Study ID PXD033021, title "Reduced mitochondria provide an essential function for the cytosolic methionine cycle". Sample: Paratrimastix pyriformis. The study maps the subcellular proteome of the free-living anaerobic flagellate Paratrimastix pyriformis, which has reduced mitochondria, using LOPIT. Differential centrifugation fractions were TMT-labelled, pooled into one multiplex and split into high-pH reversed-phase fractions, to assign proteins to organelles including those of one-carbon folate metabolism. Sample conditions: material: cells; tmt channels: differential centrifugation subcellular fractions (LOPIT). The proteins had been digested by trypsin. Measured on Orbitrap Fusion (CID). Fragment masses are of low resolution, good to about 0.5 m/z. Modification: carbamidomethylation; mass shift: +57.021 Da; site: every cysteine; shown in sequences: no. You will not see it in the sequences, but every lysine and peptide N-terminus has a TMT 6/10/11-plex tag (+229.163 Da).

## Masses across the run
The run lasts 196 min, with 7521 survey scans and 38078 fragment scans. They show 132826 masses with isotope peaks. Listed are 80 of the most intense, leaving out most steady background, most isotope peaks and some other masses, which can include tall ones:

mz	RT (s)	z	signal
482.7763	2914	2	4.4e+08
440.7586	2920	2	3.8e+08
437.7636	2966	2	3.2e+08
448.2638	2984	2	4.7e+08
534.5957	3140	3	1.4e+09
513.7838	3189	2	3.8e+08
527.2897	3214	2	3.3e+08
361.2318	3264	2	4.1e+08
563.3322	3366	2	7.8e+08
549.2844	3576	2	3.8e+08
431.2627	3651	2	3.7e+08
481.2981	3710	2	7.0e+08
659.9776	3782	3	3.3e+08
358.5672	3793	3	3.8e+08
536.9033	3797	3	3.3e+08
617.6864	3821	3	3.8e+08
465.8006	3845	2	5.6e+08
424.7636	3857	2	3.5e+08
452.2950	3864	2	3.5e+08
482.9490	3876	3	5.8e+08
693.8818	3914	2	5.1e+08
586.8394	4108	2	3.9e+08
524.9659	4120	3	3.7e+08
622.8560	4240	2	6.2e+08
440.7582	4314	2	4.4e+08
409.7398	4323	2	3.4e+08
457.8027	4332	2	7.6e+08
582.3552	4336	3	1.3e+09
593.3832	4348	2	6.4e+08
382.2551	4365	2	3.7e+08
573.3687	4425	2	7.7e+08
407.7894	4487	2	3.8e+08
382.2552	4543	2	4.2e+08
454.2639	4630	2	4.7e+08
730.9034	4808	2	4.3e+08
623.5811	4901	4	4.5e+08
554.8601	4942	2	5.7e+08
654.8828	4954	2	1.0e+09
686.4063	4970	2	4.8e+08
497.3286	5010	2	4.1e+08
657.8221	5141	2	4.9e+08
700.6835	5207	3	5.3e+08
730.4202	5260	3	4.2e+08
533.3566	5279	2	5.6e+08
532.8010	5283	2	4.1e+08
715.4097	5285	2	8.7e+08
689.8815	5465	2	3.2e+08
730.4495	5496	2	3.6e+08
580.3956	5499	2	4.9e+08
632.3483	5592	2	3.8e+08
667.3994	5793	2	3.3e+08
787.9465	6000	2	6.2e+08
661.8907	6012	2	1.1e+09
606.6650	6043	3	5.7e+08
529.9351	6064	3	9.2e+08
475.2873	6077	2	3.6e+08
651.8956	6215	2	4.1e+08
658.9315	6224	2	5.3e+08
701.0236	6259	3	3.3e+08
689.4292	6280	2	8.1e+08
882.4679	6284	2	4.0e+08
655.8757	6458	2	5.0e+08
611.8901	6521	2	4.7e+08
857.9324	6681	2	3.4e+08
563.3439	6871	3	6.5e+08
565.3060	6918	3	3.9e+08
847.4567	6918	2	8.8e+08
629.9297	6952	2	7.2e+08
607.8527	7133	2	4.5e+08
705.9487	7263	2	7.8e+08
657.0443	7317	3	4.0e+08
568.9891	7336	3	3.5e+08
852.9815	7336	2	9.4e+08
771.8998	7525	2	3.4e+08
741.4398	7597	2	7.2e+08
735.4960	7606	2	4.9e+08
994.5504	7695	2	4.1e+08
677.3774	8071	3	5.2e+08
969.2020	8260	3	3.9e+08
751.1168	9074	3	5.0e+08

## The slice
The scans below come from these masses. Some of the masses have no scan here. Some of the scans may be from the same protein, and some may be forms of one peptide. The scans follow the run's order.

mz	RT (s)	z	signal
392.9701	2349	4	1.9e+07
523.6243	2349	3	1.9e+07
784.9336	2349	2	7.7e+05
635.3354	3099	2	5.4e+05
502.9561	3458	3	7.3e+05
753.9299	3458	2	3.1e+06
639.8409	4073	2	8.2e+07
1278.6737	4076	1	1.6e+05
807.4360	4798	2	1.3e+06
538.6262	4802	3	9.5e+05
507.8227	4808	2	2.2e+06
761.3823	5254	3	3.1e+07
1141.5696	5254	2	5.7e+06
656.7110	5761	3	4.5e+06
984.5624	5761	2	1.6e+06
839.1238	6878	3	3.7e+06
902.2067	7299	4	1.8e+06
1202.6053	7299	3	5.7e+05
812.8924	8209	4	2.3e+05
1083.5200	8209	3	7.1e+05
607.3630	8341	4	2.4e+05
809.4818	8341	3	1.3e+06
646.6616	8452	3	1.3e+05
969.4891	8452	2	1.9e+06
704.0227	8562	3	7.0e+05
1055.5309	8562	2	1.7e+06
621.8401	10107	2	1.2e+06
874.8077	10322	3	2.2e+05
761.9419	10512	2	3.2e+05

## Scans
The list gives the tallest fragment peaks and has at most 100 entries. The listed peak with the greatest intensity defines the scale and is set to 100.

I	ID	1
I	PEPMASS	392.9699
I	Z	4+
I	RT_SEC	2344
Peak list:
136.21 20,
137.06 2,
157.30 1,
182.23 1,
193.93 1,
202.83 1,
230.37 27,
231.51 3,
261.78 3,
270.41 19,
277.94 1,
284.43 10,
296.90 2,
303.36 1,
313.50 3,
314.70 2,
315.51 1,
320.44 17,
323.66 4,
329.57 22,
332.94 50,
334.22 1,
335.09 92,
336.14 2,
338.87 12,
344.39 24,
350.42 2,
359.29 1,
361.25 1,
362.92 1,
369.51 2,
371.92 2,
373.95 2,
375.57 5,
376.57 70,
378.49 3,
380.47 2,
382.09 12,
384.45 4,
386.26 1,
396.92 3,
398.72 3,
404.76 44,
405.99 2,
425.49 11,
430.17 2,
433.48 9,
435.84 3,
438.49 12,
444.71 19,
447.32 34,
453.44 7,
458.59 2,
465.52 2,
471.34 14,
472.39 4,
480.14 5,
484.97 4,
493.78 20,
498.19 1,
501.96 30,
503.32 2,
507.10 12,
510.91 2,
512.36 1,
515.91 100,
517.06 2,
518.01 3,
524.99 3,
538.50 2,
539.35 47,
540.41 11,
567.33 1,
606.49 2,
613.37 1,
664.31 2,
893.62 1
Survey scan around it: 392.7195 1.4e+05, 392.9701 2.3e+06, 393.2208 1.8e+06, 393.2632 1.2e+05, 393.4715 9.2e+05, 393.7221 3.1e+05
Sequences that fit:
1. RYDQTHYK, probability 99%
Protein: Tenascin (PAPYR_951, A0ABQ8UT77)
Annotated peaks: Y immonium 136.21; y2 2+ 270.41; b3 2+ 332.94; y3 2+ 338.87; b6 3+ 344.39; y1 376.57; b4 2+ 396.92; b5-H2O 2+ 438.49; y5-NH3 2+ or y5-H2O 2+ 444.71; b5 2+ 447.32; y5 2+ 453.44; y6-H2O 2+ 501.96; b6-H2O 2+ or b6-NH3 2+ 507.10; b6 2+ 515.91; y2 539.35; y2 isotope 540.41

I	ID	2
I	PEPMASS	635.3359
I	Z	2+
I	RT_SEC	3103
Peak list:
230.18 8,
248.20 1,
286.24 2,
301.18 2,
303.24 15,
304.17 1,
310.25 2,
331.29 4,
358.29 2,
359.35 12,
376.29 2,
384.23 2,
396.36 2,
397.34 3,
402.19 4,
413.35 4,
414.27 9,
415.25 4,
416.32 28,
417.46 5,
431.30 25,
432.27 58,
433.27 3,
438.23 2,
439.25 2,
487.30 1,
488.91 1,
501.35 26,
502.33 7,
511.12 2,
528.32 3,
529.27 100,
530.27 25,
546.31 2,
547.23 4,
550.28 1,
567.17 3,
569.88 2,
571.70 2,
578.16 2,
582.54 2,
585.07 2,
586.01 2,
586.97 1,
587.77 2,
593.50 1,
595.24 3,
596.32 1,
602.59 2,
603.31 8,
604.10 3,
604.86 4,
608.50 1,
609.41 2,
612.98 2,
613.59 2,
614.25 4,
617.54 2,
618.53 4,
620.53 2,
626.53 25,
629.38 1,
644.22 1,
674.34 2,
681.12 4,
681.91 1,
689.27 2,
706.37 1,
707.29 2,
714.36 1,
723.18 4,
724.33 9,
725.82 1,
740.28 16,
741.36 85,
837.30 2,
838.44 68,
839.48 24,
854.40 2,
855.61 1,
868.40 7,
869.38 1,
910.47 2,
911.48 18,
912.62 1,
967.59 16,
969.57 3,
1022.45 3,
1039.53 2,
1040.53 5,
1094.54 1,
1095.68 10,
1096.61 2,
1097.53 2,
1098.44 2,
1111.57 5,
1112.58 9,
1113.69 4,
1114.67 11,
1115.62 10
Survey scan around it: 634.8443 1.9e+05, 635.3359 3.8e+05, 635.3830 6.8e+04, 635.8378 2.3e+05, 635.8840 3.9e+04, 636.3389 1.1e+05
Sequences that fit:
1. EGIPPDQ[Deamidated]QR, probability 90%
2. EGIPPDQQ[Deamidated]R, probability 5%
Too few site-determining ions to place the modification firmly.
Protein: a variant or close relative of Tenascin (PAPYR_951, A0ABQ8UT77)
Annotated peaks (best match): y2 303.24; a1 331.29; b1 359.35; y3-H2O 414.27; b2 416.32; b2 isotope 417.46; y3 432.27; y3 isotope 433.27; a3 501.35; b3 529.27; y4 547.23; y6-NH3 724.33; y6 741.36; b6 838.44; b6 isotope 839.48; y7 854.40; y8 911.48; y8 isotope 912.62; b7 967.59; b8 1095.68; b8 isotope 1096.61

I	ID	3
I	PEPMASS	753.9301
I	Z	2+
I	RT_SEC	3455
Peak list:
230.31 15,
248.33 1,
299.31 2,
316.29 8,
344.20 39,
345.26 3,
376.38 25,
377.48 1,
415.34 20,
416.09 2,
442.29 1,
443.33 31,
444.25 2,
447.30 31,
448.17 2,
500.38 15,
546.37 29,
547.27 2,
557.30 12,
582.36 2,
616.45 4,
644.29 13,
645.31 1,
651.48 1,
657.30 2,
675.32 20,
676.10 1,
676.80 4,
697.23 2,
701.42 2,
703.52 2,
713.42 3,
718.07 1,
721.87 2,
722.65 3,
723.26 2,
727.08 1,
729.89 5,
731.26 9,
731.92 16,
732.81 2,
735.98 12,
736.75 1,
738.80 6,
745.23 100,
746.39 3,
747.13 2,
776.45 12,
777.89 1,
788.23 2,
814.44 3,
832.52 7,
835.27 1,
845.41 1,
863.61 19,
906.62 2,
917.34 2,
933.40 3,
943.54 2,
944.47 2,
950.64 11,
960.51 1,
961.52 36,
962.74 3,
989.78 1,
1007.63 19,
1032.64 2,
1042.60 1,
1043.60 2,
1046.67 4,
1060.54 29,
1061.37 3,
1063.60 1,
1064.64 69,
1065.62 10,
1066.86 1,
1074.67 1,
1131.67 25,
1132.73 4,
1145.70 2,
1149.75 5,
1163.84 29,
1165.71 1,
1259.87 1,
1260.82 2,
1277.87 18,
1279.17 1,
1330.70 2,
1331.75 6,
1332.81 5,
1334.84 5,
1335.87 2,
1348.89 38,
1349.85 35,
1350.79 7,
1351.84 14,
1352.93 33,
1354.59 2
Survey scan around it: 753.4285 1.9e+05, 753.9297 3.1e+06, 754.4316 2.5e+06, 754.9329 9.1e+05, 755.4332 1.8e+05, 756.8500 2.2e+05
Sequences that fit:
1. NVGGSSTEVAK, probability 99%
Protein: Tenascin (PAPYR_951, A0ABQ8UT77)
Annotated peaks: a1 316.29; b1 344.20; y1 376.38; y1 isotope 377.48; a2 415.34; b2 443.33; b2 isotope 444.25; y2 447.30; y2 isotope 448.17; b3 500.38; y3 546.37; y3 isotope 547.27; b4 557.30; a5 616.45; b5 644.29; b5 isotope 645.31; y4 675.32; b6-H2O 713.42; b6 731.26; precursor-H2O 2+ 745.23; y5 776.45; b7-H2O 814.44; b7 832.52; y6 863.61; b8-H2O 943.54; y7 950.64; b8 961.52; y8 1007.63; a9 1032.64; y9-H2O 1046.67; b9 1060.54; b9 isotope 1061.37; y9 1064.64; y9 isotope 1065.62; b10 1131.67; b10 isotope 1132.73; y10 1163.84

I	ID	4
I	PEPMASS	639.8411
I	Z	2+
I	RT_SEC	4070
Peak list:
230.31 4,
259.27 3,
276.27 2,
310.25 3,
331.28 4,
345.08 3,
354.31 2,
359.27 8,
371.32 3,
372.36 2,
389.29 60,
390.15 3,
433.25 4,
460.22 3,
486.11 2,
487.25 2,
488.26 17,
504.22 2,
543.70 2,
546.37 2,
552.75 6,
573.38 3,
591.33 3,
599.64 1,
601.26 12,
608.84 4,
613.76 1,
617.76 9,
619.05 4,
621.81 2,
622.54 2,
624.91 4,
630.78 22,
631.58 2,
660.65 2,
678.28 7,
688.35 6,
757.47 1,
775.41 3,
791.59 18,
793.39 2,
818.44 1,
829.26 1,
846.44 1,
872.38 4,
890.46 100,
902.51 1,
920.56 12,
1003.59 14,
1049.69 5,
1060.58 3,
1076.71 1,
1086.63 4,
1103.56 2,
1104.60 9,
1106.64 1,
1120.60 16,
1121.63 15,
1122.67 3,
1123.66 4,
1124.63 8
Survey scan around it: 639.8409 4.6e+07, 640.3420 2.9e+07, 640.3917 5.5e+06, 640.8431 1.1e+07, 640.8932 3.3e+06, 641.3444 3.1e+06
Sequences that fit:
1. EEISSDLTR, probability 99%
Protein: Tenascin (PAPYR_951, A0ABQ8UT77)
Annotated peaks: y2-NH3 259.27; a1 331.28; b1 359.27; y3-H2O 371.32; y3 389.29; y3 isotope 390.15; a2 460.22; b2 488.26; y5 591.33; b3 601.26; precursor-H2O 2+ 630.78; y6 678.28; b4 688.35; b5-H2O 757.47; b5 775.41; y7 791.59; b6-H2O 872.38; b6 890.46; y8-H2O 902.51; y8 920.56; b7 1003.59; b8-H2O 1086.63; b8 1104.60

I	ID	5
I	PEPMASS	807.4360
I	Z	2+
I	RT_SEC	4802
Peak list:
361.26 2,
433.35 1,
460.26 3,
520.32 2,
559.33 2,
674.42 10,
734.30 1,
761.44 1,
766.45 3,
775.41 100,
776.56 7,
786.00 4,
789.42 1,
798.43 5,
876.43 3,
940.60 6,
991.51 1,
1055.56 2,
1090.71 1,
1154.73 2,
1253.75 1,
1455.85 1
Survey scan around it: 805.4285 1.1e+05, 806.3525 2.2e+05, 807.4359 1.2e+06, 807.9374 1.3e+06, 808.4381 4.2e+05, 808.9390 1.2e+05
Sequences that fit:
1. MVVDSSM[Oxidation]VSGK, probability 99%
Protein: Tenascin (PAPYR_951, A0ABQ8UT77)
Annotated peaks: b1 361.26; y2 433.35; b2 460.26; y3 520.32; b4 674.42; b5 761.44; y5 766.45; precursor-H2O 2+ 798.43; y7 940.60

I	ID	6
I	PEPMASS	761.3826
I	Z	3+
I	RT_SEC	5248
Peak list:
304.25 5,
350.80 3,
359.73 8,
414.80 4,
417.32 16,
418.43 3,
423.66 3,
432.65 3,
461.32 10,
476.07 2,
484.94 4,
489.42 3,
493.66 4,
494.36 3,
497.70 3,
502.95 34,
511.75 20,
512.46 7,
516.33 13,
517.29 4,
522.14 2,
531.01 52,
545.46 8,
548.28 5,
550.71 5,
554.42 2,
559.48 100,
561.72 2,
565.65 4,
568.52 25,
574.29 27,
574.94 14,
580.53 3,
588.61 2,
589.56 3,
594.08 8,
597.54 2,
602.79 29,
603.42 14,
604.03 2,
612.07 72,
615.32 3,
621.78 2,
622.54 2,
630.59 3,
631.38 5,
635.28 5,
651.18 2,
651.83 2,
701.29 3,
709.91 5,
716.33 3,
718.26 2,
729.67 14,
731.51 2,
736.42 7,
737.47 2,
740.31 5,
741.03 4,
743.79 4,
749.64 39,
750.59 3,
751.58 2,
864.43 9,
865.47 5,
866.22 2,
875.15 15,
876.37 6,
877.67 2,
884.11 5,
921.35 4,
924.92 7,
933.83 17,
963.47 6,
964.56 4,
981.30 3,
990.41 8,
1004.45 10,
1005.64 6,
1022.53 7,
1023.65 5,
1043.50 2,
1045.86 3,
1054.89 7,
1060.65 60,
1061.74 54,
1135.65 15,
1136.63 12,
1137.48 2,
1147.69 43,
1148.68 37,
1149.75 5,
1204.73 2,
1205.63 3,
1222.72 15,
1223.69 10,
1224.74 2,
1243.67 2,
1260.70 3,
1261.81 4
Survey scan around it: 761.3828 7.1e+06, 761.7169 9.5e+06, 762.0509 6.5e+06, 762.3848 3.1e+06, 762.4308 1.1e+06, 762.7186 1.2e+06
Sequences that fit:
1. GTCSTQGTLSPSCTVVLER, probability 99%
Protein: Tenascin (PAPYR_951, A0ABQ8UT77)
Annotated peaks: y2 304.25; y3 417.32; y3 isotope 418.43; b7 2+ 461.32; y4 516.33; y4 isotope 517.29; y9 2+ 531.01; b3 548.28; b9-H2O 2+ 559.48; b9 2+ 568.52; y10 2+ 574.29; b10-H2O 2+ 602.79; b10 2+ 612.07; y13 2+ 709.91; b5 736.42; b5 isotope 737.47; b6 864.43; b6 isotope 865.47; b15-H2O 2+ 875.15; b16 2+ 933.83; b17 2+ 990.41; b8 1022.53; b8 isotope 1023.65; y9 1060.65; b9 1135.65; b9 isotope 1136.63; y10 1147.69; y10 isotope 1148.68; b10 1222.72; b10 isotope 1223.69; y11 1260.70

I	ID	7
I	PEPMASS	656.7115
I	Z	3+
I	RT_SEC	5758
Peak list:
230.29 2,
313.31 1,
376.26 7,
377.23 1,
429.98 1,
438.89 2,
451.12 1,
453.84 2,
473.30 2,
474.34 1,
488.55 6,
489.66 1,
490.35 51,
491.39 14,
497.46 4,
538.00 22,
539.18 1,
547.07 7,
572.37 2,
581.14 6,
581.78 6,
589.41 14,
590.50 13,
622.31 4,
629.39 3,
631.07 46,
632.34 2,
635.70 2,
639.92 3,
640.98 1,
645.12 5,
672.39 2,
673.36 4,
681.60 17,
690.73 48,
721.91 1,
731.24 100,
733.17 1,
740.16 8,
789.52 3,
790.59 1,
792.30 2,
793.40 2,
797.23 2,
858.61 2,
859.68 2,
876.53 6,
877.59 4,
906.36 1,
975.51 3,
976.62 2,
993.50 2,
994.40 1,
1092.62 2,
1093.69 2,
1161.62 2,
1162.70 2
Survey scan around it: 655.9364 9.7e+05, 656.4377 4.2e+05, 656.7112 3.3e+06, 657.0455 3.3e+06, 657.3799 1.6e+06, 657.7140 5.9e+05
Sequences that fit:
1. VSNVYGGSVSVTVNK, probability 99%
Protein: Tenascin (PAPYR_951, A0ABQ8UT77)
Annotated peaks: y1 376.26; y1 isotope 377.23; b7 2+ 453.84; y2-NH3 473.30; y2 490.35; y2 isotope 491.39; b8 2+ 497.46; b9-H2O 2+ 538.00; y3-NH3 572.37; y3 589.41; b4 629.39; b11-H2O 2+ 631.07; b11 2+ 639.92; y4-NH3 673.36; b12-H2O 2+ 681.60; b12 2+ 690.73; b13-H2O 2+ 731.24; b13 2+ 740.16; y5 789.52; y5 isotope 790.59; y6 876.53; y6 isotope 877.59; b8 993.50; b8 isotope 994.40; b9 1092.62

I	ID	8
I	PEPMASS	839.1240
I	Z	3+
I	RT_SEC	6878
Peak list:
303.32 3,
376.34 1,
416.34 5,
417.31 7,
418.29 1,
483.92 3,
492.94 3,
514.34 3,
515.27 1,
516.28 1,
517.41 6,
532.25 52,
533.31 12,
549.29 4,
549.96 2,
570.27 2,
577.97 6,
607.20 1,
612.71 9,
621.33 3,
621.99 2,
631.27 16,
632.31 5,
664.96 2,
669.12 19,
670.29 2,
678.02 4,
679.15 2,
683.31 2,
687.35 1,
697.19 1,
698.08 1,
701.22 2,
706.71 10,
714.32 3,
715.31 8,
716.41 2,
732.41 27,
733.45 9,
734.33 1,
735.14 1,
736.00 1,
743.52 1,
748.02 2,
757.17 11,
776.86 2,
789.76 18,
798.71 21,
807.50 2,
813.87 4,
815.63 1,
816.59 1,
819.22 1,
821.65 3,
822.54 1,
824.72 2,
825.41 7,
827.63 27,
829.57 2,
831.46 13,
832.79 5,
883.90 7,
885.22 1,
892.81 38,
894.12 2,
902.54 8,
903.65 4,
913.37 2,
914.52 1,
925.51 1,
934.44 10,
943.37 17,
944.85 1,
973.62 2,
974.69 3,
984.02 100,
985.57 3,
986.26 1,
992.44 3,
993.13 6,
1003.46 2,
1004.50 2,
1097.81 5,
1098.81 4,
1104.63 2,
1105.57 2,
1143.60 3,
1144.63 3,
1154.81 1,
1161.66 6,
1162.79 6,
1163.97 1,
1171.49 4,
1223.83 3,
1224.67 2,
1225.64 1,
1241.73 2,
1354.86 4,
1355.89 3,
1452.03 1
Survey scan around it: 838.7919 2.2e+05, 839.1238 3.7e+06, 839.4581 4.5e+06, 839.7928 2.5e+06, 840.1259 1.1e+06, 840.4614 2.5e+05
Sequences that fit:
1. SVTPTPTALGSIGTTAVTVN[Deamidated]NQR, probability 50%
2. SVTPTPTALGSIGTTAVTVNNQ[Deamidated]R, probability 25%
3. SVTPTPTALGSIGTTAVTVNN[Deamidated]QR, probability 25%
Too few site-determining ions to place the modification firmly.
Protein: Tenascin (PAPYR_951, A0ABQ8UT77)
Annotated peaks (best match): y2 303.32; b2 416.34; y3 417.31; y3 isotope 418.29; y4-H2O 514.34; b3 517.41; y4 532.25; y4 isotope 533.31; b11-H2O 2+ 612.71; b11 2+ 621.33; y5 631.27; y5 isotope 632.31; b12-H2O 2+ 669.12; b12 2+ 678.02; b13 2+ 706.71; y6-H2O 714.32; y6-NH3 or b5 715.31; y6 732.41; y6 isotope 733.45; b14-H2O 2+ 748.02; b14 2+ 757.17; b15-H2O 2+ 798.71; y7 831.46; b17 2+ 892.81; y8 902.54; y8 isotope 903.65; b18-H2O 2+ or b18-NH3 2+ 934.44; b18 2+ 943.37; b19-H2O 2+ 984.02; y9-H2O 985.57; y9 1003.46; y9 isotope 1004.50; b9 1097.81; b9 isotope 1098.81; y10 1104.63; y11-H2O 1143.60; y11 1161.66; y11 isotope 1162.79; b11 1241.73; b12 1354.86; b12 isotope 1355.89

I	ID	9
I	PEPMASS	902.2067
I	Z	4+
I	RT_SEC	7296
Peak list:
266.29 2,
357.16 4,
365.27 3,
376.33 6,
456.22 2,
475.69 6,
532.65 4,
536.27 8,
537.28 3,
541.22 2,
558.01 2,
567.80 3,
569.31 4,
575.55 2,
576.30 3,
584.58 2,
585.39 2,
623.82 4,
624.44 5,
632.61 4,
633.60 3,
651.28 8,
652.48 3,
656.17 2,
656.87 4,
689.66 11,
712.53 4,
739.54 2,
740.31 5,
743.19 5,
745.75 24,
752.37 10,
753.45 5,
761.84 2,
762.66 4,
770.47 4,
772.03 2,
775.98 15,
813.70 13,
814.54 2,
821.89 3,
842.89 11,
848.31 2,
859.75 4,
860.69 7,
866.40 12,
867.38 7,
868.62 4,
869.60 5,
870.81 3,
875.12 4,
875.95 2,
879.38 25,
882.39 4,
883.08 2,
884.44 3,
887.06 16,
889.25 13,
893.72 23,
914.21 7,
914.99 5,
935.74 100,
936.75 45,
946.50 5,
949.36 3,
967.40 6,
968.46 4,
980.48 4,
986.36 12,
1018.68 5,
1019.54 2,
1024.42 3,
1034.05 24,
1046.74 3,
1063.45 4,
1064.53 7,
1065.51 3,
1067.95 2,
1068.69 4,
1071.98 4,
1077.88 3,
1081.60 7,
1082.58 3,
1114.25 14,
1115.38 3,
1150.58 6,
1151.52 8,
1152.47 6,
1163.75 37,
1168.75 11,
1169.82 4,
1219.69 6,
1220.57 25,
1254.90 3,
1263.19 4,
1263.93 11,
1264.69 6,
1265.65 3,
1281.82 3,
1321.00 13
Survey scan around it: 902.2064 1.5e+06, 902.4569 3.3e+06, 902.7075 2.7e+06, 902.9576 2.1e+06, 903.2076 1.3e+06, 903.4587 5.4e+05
Sequences that fit:
1. KGQTATSWCYDLPVCVLSNTNTDCK, probability 99%
Protein: Tenascin (PAPYR_951, A0ABQ8UT77)
Annotated peaks: y1 376.33; y2 536.27; y2 isotope 537.28; y3 651.28; y4 752.37; y4 isotope 753.45; y5 866.40; y5 isotope 867.38; b11 2+ 879.38; b12 2+ 935.74; y6 967.40; y6 isotope 968.46; y7-H2O 1063.45; y8-NH3 1151.52; y8-NH3 isotope 1152.47; b17 2+ 1219.69; b18 2+ 1263.19

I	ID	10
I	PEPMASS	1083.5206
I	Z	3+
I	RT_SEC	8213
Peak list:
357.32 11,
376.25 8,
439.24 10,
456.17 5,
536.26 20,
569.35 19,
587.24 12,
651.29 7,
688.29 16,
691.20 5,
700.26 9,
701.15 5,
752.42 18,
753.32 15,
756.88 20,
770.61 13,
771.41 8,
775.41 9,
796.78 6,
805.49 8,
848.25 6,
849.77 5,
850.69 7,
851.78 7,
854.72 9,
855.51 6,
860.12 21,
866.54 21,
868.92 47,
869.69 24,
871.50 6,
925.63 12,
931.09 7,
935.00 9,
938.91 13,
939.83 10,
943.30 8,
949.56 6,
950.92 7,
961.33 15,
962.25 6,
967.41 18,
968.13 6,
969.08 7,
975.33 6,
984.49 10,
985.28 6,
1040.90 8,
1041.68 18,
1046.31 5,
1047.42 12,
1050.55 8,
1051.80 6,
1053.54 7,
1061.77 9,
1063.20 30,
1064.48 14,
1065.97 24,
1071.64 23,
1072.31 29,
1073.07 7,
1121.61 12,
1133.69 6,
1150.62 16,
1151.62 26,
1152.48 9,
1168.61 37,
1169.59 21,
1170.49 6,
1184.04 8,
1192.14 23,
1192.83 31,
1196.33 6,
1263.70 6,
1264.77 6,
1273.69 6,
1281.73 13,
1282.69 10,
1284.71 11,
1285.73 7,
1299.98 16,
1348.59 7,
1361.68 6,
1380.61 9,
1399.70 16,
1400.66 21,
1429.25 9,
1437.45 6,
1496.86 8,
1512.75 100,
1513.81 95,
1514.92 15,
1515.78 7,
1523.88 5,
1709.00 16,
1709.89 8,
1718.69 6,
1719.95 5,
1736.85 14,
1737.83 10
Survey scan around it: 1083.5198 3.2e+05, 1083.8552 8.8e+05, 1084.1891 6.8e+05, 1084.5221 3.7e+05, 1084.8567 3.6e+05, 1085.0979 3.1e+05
Relative to scan 9, the neutral mass is about 357.26 Da lighter. Recurring here: that scan's y1, y2, y3, y4, y5 and y6.
Sequences that fit:
1. GQTATSWCYDLPVCVLSNTNTDCK, probability 99%
Protein: Tenascin (PAPYR_951, A0ABQ8UT77)
Annotated peaks: y1 376.25; y2 536.26; b4-H2O 569.35; b4 587.24; y3 651.29; b5 688.29; y4 752.42; b6 775.41; b12 2+ 805.49; y13-H2O 2+ 860.12; y5 866.54; y13 2+ 868.92; y14 2+ 925.63; b14 2+ 935.00; y6-H2O 949.56; y6 967.41; b15 2+ 984.49; y16 2+ or y7-NH3 1064.48; b8 1121.61; y8-H2O 1150.62; y8-NH3 1151.62; y8-NH3 isotope 1152.48; y8 1168.61; y8 isotope 1169.59; b19 2+ 1192.14; y9-H2O 1263.70; y9-H2O isotope 1264.77; y9 1281.73; y9 isotope 1282.69; b9 1284.71; b9 isotope 1285.73; b21 2+ 1299.98; y10 1380.61; b10 1399.70; b23 2+ 1437.45; b11 1512.75; b11 isotope 1513.81; b13 1709.00; b13 isotope 1709.89; y13 1736.85; y13 isotope 1737.83

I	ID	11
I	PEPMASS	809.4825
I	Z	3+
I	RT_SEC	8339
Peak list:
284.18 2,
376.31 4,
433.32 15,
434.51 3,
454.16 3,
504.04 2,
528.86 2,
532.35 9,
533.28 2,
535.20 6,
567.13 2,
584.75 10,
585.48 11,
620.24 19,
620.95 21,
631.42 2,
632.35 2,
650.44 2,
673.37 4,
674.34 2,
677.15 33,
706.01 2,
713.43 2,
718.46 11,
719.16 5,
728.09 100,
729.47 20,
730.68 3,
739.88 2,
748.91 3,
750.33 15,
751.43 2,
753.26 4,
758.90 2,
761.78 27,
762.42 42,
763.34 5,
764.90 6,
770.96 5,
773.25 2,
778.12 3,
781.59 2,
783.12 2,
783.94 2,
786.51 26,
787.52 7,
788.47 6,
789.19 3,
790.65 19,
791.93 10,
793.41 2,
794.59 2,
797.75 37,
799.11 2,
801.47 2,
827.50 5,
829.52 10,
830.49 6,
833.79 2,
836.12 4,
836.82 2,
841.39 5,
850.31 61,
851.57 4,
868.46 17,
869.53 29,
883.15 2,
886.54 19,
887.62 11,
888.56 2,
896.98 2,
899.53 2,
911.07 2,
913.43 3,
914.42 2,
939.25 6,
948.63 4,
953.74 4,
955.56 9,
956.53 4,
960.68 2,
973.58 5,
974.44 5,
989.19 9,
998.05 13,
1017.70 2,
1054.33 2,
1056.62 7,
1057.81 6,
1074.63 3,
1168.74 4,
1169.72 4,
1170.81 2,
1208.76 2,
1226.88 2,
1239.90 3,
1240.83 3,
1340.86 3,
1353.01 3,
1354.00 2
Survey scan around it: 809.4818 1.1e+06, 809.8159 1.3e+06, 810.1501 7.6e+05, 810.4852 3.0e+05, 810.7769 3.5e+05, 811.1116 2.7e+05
Sequences that fit:
1. ATSLAIPDAVALTSGTPVVGK, probability 99%
Protein: Tenascin (PAPYR_951, A0ABQ8UT77)
Annotated peaks: y1 376.31; y2 433.32; y2 isotope 434.51; y3 532.35; y3 isotope 533.28; b10 2+ 584.75; b11 2+ 620.24; y4 631.42; b5 673.37; b5 isotope 674.34; b12 2+ 677.15; b13-H2O 2+ 718.46; b14-H2O 2+ 762.42; b14 2+ 770.96; b6 786.51; b6 isotope 787.52; b15-H2O 2+ 790.65; y6 829.52; y6 isotope 830.49; b16 2+ 850.31; y16-H2O 2+ or y7-H2O 868.46; y7-NH3 869.53; y7 886.54; y7 isotope 887.62; y8-H2O 955.56; y8 973.58; b19 2+ 998.05; y9-H2O 1056.62; y9 1074.63; b10 1168.74; y10-H2O 1169.72; y10-H2O isotope 1170.81

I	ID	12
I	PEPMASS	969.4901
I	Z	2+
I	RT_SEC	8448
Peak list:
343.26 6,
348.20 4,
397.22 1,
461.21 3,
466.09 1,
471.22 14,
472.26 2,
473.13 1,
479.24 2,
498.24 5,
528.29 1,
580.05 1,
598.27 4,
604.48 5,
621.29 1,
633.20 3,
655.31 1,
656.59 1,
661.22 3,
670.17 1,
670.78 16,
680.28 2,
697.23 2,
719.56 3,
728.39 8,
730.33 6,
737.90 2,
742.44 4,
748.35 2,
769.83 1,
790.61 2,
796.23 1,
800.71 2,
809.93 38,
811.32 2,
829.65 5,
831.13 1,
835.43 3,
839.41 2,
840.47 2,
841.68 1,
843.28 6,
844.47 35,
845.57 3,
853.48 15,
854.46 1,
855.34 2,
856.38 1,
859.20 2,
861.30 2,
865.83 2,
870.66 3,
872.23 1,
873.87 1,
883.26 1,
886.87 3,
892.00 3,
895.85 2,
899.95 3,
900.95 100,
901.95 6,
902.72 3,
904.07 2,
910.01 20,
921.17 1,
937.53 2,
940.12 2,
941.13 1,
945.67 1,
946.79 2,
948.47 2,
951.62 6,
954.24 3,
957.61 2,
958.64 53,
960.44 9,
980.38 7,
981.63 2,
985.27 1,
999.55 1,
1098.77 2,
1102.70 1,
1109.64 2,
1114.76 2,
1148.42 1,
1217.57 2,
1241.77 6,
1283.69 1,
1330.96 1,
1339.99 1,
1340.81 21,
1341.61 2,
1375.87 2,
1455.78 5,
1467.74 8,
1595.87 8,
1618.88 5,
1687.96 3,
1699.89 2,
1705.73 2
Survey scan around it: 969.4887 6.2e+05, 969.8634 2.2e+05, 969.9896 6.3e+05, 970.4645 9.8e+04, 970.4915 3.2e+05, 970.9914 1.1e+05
Sequences that fit:
1. IQPSSSEPWVDYSIT, probability 99%
Protein: Tenascin (PAPYR_951, A0ABQ8UT77)
Annotated peaks: b1 343.26; b2 471.22; b2 isotope 472.26; y5 598.27; b5 742.44; b6 829.65; b7 958.64; precursor-H2O 2+ 960.44; y8 980.38; y9 1109.64; b9 1241.77; b10 1340.81; b11 1455.78; y13 1467.74; y14 1595.87; b12 1618.88; b13-H2O 1687.96; b13 1705.73

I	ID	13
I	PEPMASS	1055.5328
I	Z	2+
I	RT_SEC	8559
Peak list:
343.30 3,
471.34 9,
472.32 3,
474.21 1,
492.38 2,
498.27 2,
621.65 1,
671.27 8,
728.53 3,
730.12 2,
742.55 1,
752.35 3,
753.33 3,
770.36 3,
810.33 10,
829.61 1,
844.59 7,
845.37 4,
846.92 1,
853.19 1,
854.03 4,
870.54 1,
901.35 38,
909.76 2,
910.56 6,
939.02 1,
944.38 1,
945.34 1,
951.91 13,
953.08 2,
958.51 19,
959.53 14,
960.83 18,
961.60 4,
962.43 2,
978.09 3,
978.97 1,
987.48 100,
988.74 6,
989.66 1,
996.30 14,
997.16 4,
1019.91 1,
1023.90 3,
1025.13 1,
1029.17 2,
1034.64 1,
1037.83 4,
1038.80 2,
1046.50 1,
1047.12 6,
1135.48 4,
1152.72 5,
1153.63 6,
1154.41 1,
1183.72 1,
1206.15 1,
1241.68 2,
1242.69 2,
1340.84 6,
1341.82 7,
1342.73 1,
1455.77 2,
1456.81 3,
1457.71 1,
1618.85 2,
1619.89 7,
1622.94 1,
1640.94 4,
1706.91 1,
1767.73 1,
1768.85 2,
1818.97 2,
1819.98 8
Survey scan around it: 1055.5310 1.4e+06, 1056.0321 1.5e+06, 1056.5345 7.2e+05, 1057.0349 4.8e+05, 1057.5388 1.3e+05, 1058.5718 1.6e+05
Against scan 12, the neutral mass is about 172.09 Da heavier. Recurring here: that scan's b1, b2, b7, b9, b10 and b12. Shifted by that mass: scan 12's y5 to 770.36 (y7 here), y8 to 1152.72 (y10 here).
Sequences that fit:
1. IQPSSSEPWVDYSITAT, probability 90%
Protein: Tenascin (PAPYR_951, A0ABQ8UT77)
Annotated peaks: b1 343.30; b2 471.34; b2 isotope 472.32; y7-H2O 752.35; y7 770.36; b7 958.51; b7 isotope 959.53; y10 1152.72; b9 1241.68; b9 isotope 1242.69; b10 1340.84; b12 1618.85; b14 1818.97

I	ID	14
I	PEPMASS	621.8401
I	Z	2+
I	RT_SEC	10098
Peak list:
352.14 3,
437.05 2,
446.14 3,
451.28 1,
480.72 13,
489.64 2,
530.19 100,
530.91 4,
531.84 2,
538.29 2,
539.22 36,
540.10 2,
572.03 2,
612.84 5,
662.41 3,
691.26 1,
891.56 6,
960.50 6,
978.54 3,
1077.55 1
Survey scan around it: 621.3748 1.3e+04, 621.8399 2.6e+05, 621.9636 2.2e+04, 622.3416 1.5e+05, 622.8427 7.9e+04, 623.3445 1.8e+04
Sequences that fit:
1. AGFWTVSVF, probability 90%
Protein: Tenascin (PAPYR_951, A0ABQ8UT77)
Annotated peaks: y3 352.14; y4 451.28; precursor-H2O 2+ 612.84; b6 891.56; b7-H2O 960.50; b7 978.54; b8 1077.55

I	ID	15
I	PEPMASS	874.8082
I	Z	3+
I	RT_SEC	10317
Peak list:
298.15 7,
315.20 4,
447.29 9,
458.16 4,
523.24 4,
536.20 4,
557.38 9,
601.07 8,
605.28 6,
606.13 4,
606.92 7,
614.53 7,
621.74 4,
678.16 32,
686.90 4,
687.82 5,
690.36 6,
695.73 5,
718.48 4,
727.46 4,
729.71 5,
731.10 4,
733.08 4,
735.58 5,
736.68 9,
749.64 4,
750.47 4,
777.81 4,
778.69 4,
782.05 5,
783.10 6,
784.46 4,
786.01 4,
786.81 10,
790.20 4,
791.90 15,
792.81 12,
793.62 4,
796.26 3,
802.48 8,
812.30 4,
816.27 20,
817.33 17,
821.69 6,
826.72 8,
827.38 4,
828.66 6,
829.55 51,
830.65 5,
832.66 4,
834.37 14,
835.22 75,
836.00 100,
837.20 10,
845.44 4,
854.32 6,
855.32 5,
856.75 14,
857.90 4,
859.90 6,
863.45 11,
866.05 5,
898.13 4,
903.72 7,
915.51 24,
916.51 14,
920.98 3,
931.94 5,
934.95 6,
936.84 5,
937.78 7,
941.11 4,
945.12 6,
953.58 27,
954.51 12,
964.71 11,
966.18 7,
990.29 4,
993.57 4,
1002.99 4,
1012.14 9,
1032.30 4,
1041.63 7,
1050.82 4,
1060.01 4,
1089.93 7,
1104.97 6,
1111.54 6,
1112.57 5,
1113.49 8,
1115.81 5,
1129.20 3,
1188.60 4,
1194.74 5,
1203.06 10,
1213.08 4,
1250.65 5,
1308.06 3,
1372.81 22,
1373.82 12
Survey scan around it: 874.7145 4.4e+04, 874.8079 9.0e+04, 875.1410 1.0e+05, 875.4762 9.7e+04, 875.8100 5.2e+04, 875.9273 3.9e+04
Sequences that fit:
1. VWLDTAPVTCPLSPPSAPIATVT, probability 90%
Protein: Tenascin (PAPYR_951, A0ABQ8UT77)
Annotated peaks: b12 2+ 791.90; b13 2+ 835.22; y9 856.75; y9 isotope 857.90; b6 915.51; b6 isotope 916.51; y10 953.58; y10 isotope 954.51; b8 1111.54; b8 isotope 1112.57; b21 2+ 1203.06; y13 1250.65; b10 1372.81; b10 isotope 1373.82

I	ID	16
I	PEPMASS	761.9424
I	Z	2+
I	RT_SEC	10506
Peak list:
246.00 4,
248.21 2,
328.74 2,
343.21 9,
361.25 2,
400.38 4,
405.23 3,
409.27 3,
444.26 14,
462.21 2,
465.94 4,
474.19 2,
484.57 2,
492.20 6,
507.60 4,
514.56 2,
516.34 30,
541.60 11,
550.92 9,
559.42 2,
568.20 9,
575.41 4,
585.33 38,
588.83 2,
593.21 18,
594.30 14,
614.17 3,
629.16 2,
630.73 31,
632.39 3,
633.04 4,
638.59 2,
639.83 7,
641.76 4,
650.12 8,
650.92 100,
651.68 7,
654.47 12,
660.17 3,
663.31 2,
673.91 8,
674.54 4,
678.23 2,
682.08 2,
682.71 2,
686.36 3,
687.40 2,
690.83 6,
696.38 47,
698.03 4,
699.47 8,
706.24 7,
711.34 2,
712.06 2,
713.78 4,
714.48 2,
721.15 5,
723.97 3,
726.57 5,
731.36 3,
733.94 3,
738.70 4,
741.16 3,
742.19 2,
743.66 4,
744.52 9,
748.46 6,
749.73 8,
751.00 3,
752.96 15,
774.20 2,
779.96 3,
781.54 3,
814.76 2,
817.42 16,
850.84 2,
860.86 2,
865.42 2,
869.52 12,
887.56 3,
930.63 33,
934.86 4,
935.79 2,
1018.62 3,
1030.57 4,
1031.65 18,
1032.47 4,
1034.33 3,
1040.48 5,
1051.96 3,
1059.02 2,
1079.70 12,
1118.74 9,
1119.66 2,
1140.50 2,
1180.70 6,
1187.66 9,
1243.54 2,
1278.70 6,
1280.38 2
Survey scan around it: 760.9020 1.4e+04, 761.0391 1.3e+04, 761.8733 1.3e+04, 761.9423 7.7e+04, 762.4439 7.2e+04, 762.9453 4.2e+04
Sequences that fit:
1. ITPIYLTSCLL, probability 99%
Protein: Tenascin (PAPYR_951, A0ABQ8UT77)
Annotated peaks: b1 343.21; y3 405.23; b2 444.26; y4 492.20; b3 541.60; y5 593.21; b4 654.47; precursor-H2O 2+ 752.96; b5 817.42; y7 869.52; b6 930.63; b7 1031.65; b7 isotope 1032.47; y9 1079.70; b8 1118.74; b8 isotope 1119.66; y10 1180.70; b9 1278.70

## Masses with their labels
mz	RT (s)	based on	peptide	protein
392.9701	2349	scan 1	RYDQTHYK	Tenascin (A0ABQ8UT77)
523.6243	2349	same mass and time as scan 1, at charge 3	RYDQTHYK	Tenascin (A0ABQ8UT77)
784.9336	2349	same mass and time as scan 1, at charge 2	RYDQTHYK	Tenascin (A0ABQ8UT77)
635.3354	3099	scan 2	EGIPPDQ[Deamidated]QR (site uncertain)	a variant or close relative of Tenascin (A0ABQ8UT77)
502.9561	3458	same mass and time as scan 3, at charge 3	NVGGSSTEVAK	Tenascin (A0ABQ8UT77)
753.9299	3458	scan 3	NVGGSSTEVAK	Tenascin (A0ABQ8UT77)
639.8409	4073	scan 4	EEISSDLTR	Tenascin (A0ABQ8UT77)
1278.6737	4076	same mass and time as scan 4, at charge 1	EEISSDLTR	Tenascin (A0ABQ8UT77)
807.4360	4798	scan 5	MVVDSSM[Oxidation]VSGK	Tenascin (A0ABQ8UT77)
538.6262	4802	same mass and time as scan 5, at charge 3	MVVDSSM[Oxidation]VSGK	Tenascin (A0ABQ8UT77)
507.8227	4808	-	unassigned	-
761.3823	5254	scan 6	GTCSTQGTLSPSCTVVLER	Tenascin (A0ABQ8UT77)
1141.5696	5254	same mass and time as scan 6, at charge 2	GTCSTQGTLSPSCTVVLER	Tenascin (A0ABQ8UT77)
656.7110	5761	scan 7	VSNVYGGSVSVTVNK	Tenascin (A0ABQ8UT77)
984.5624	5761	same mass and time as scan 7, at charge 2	VSNVYGGSVSVTVNK	Tenascin (A0ABQ8UT77)
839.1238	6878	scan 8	SVTPTPTALGSIGTTAVTVN[Deamidated]NQR (site uncertain)	Tenascin (A0ABQ8UT77)
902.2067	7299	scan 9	KGQTATSWCYDLPVCVLSNTNTDCK	Tenascin (A0ABQ8UT77)
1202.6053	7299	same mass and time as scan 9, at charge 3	KGQTATSWCYDLPVCVLSNTNTDCK	Tenascin (A0ABQ8UT77)
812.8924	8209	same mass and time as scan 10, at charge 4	GQTATSWCYDLPVCVLSNTNTDCK	Tenascin (A0ABQ8UT77)
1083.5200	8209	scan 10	GQTATSWCYDLPVCVLSNTNTDCK	Tenascin (A0ABQ8UT77)
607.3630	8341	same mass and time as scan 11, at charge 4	ATSLAIPDAVALTSGTPVVGK	Tenascin (A0ABQ8UT77)
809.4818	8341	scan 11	ATSLAIPDAVALTSGTPVVGK	Tenascin (A0ABQ8UT77)
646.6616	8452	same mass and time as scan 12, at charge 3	IQPSSSEPWVDYSIT	Tenascin (A0ABQ8UT77)
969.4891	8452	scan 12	IQPSSSEPWVDYSIT	Tenascin (A0ABQ8UT77)
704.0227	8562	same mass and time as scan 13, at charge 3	IQPSSSEPWVDYSITAT	Tenascin (A0ABQ8UT77)
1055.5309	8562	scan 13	IQPSSSEPWVDYSITAT	Tenascin (A0ABQ8UT77)
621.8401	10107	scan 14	AGFWTVSVF	Tenascin (A0ABQ8UT77)
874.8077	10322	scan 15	VWLDTAPVTCPLSPPSAPIATVT	Tenascin (A0ABQ8UT77)
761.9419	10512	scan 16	ITPIYLTSCLL	Tenascin (A0ABQ8UT77)

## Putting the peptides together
- Scans 1, 2, 3, 4, 5, 6, 7, 8, 9, 10, 11, 12, 13, 14, 15 and 16: 16 peptides of Tenascin (PAPYR_951, A0ABQ8UT77) or of its close relatives.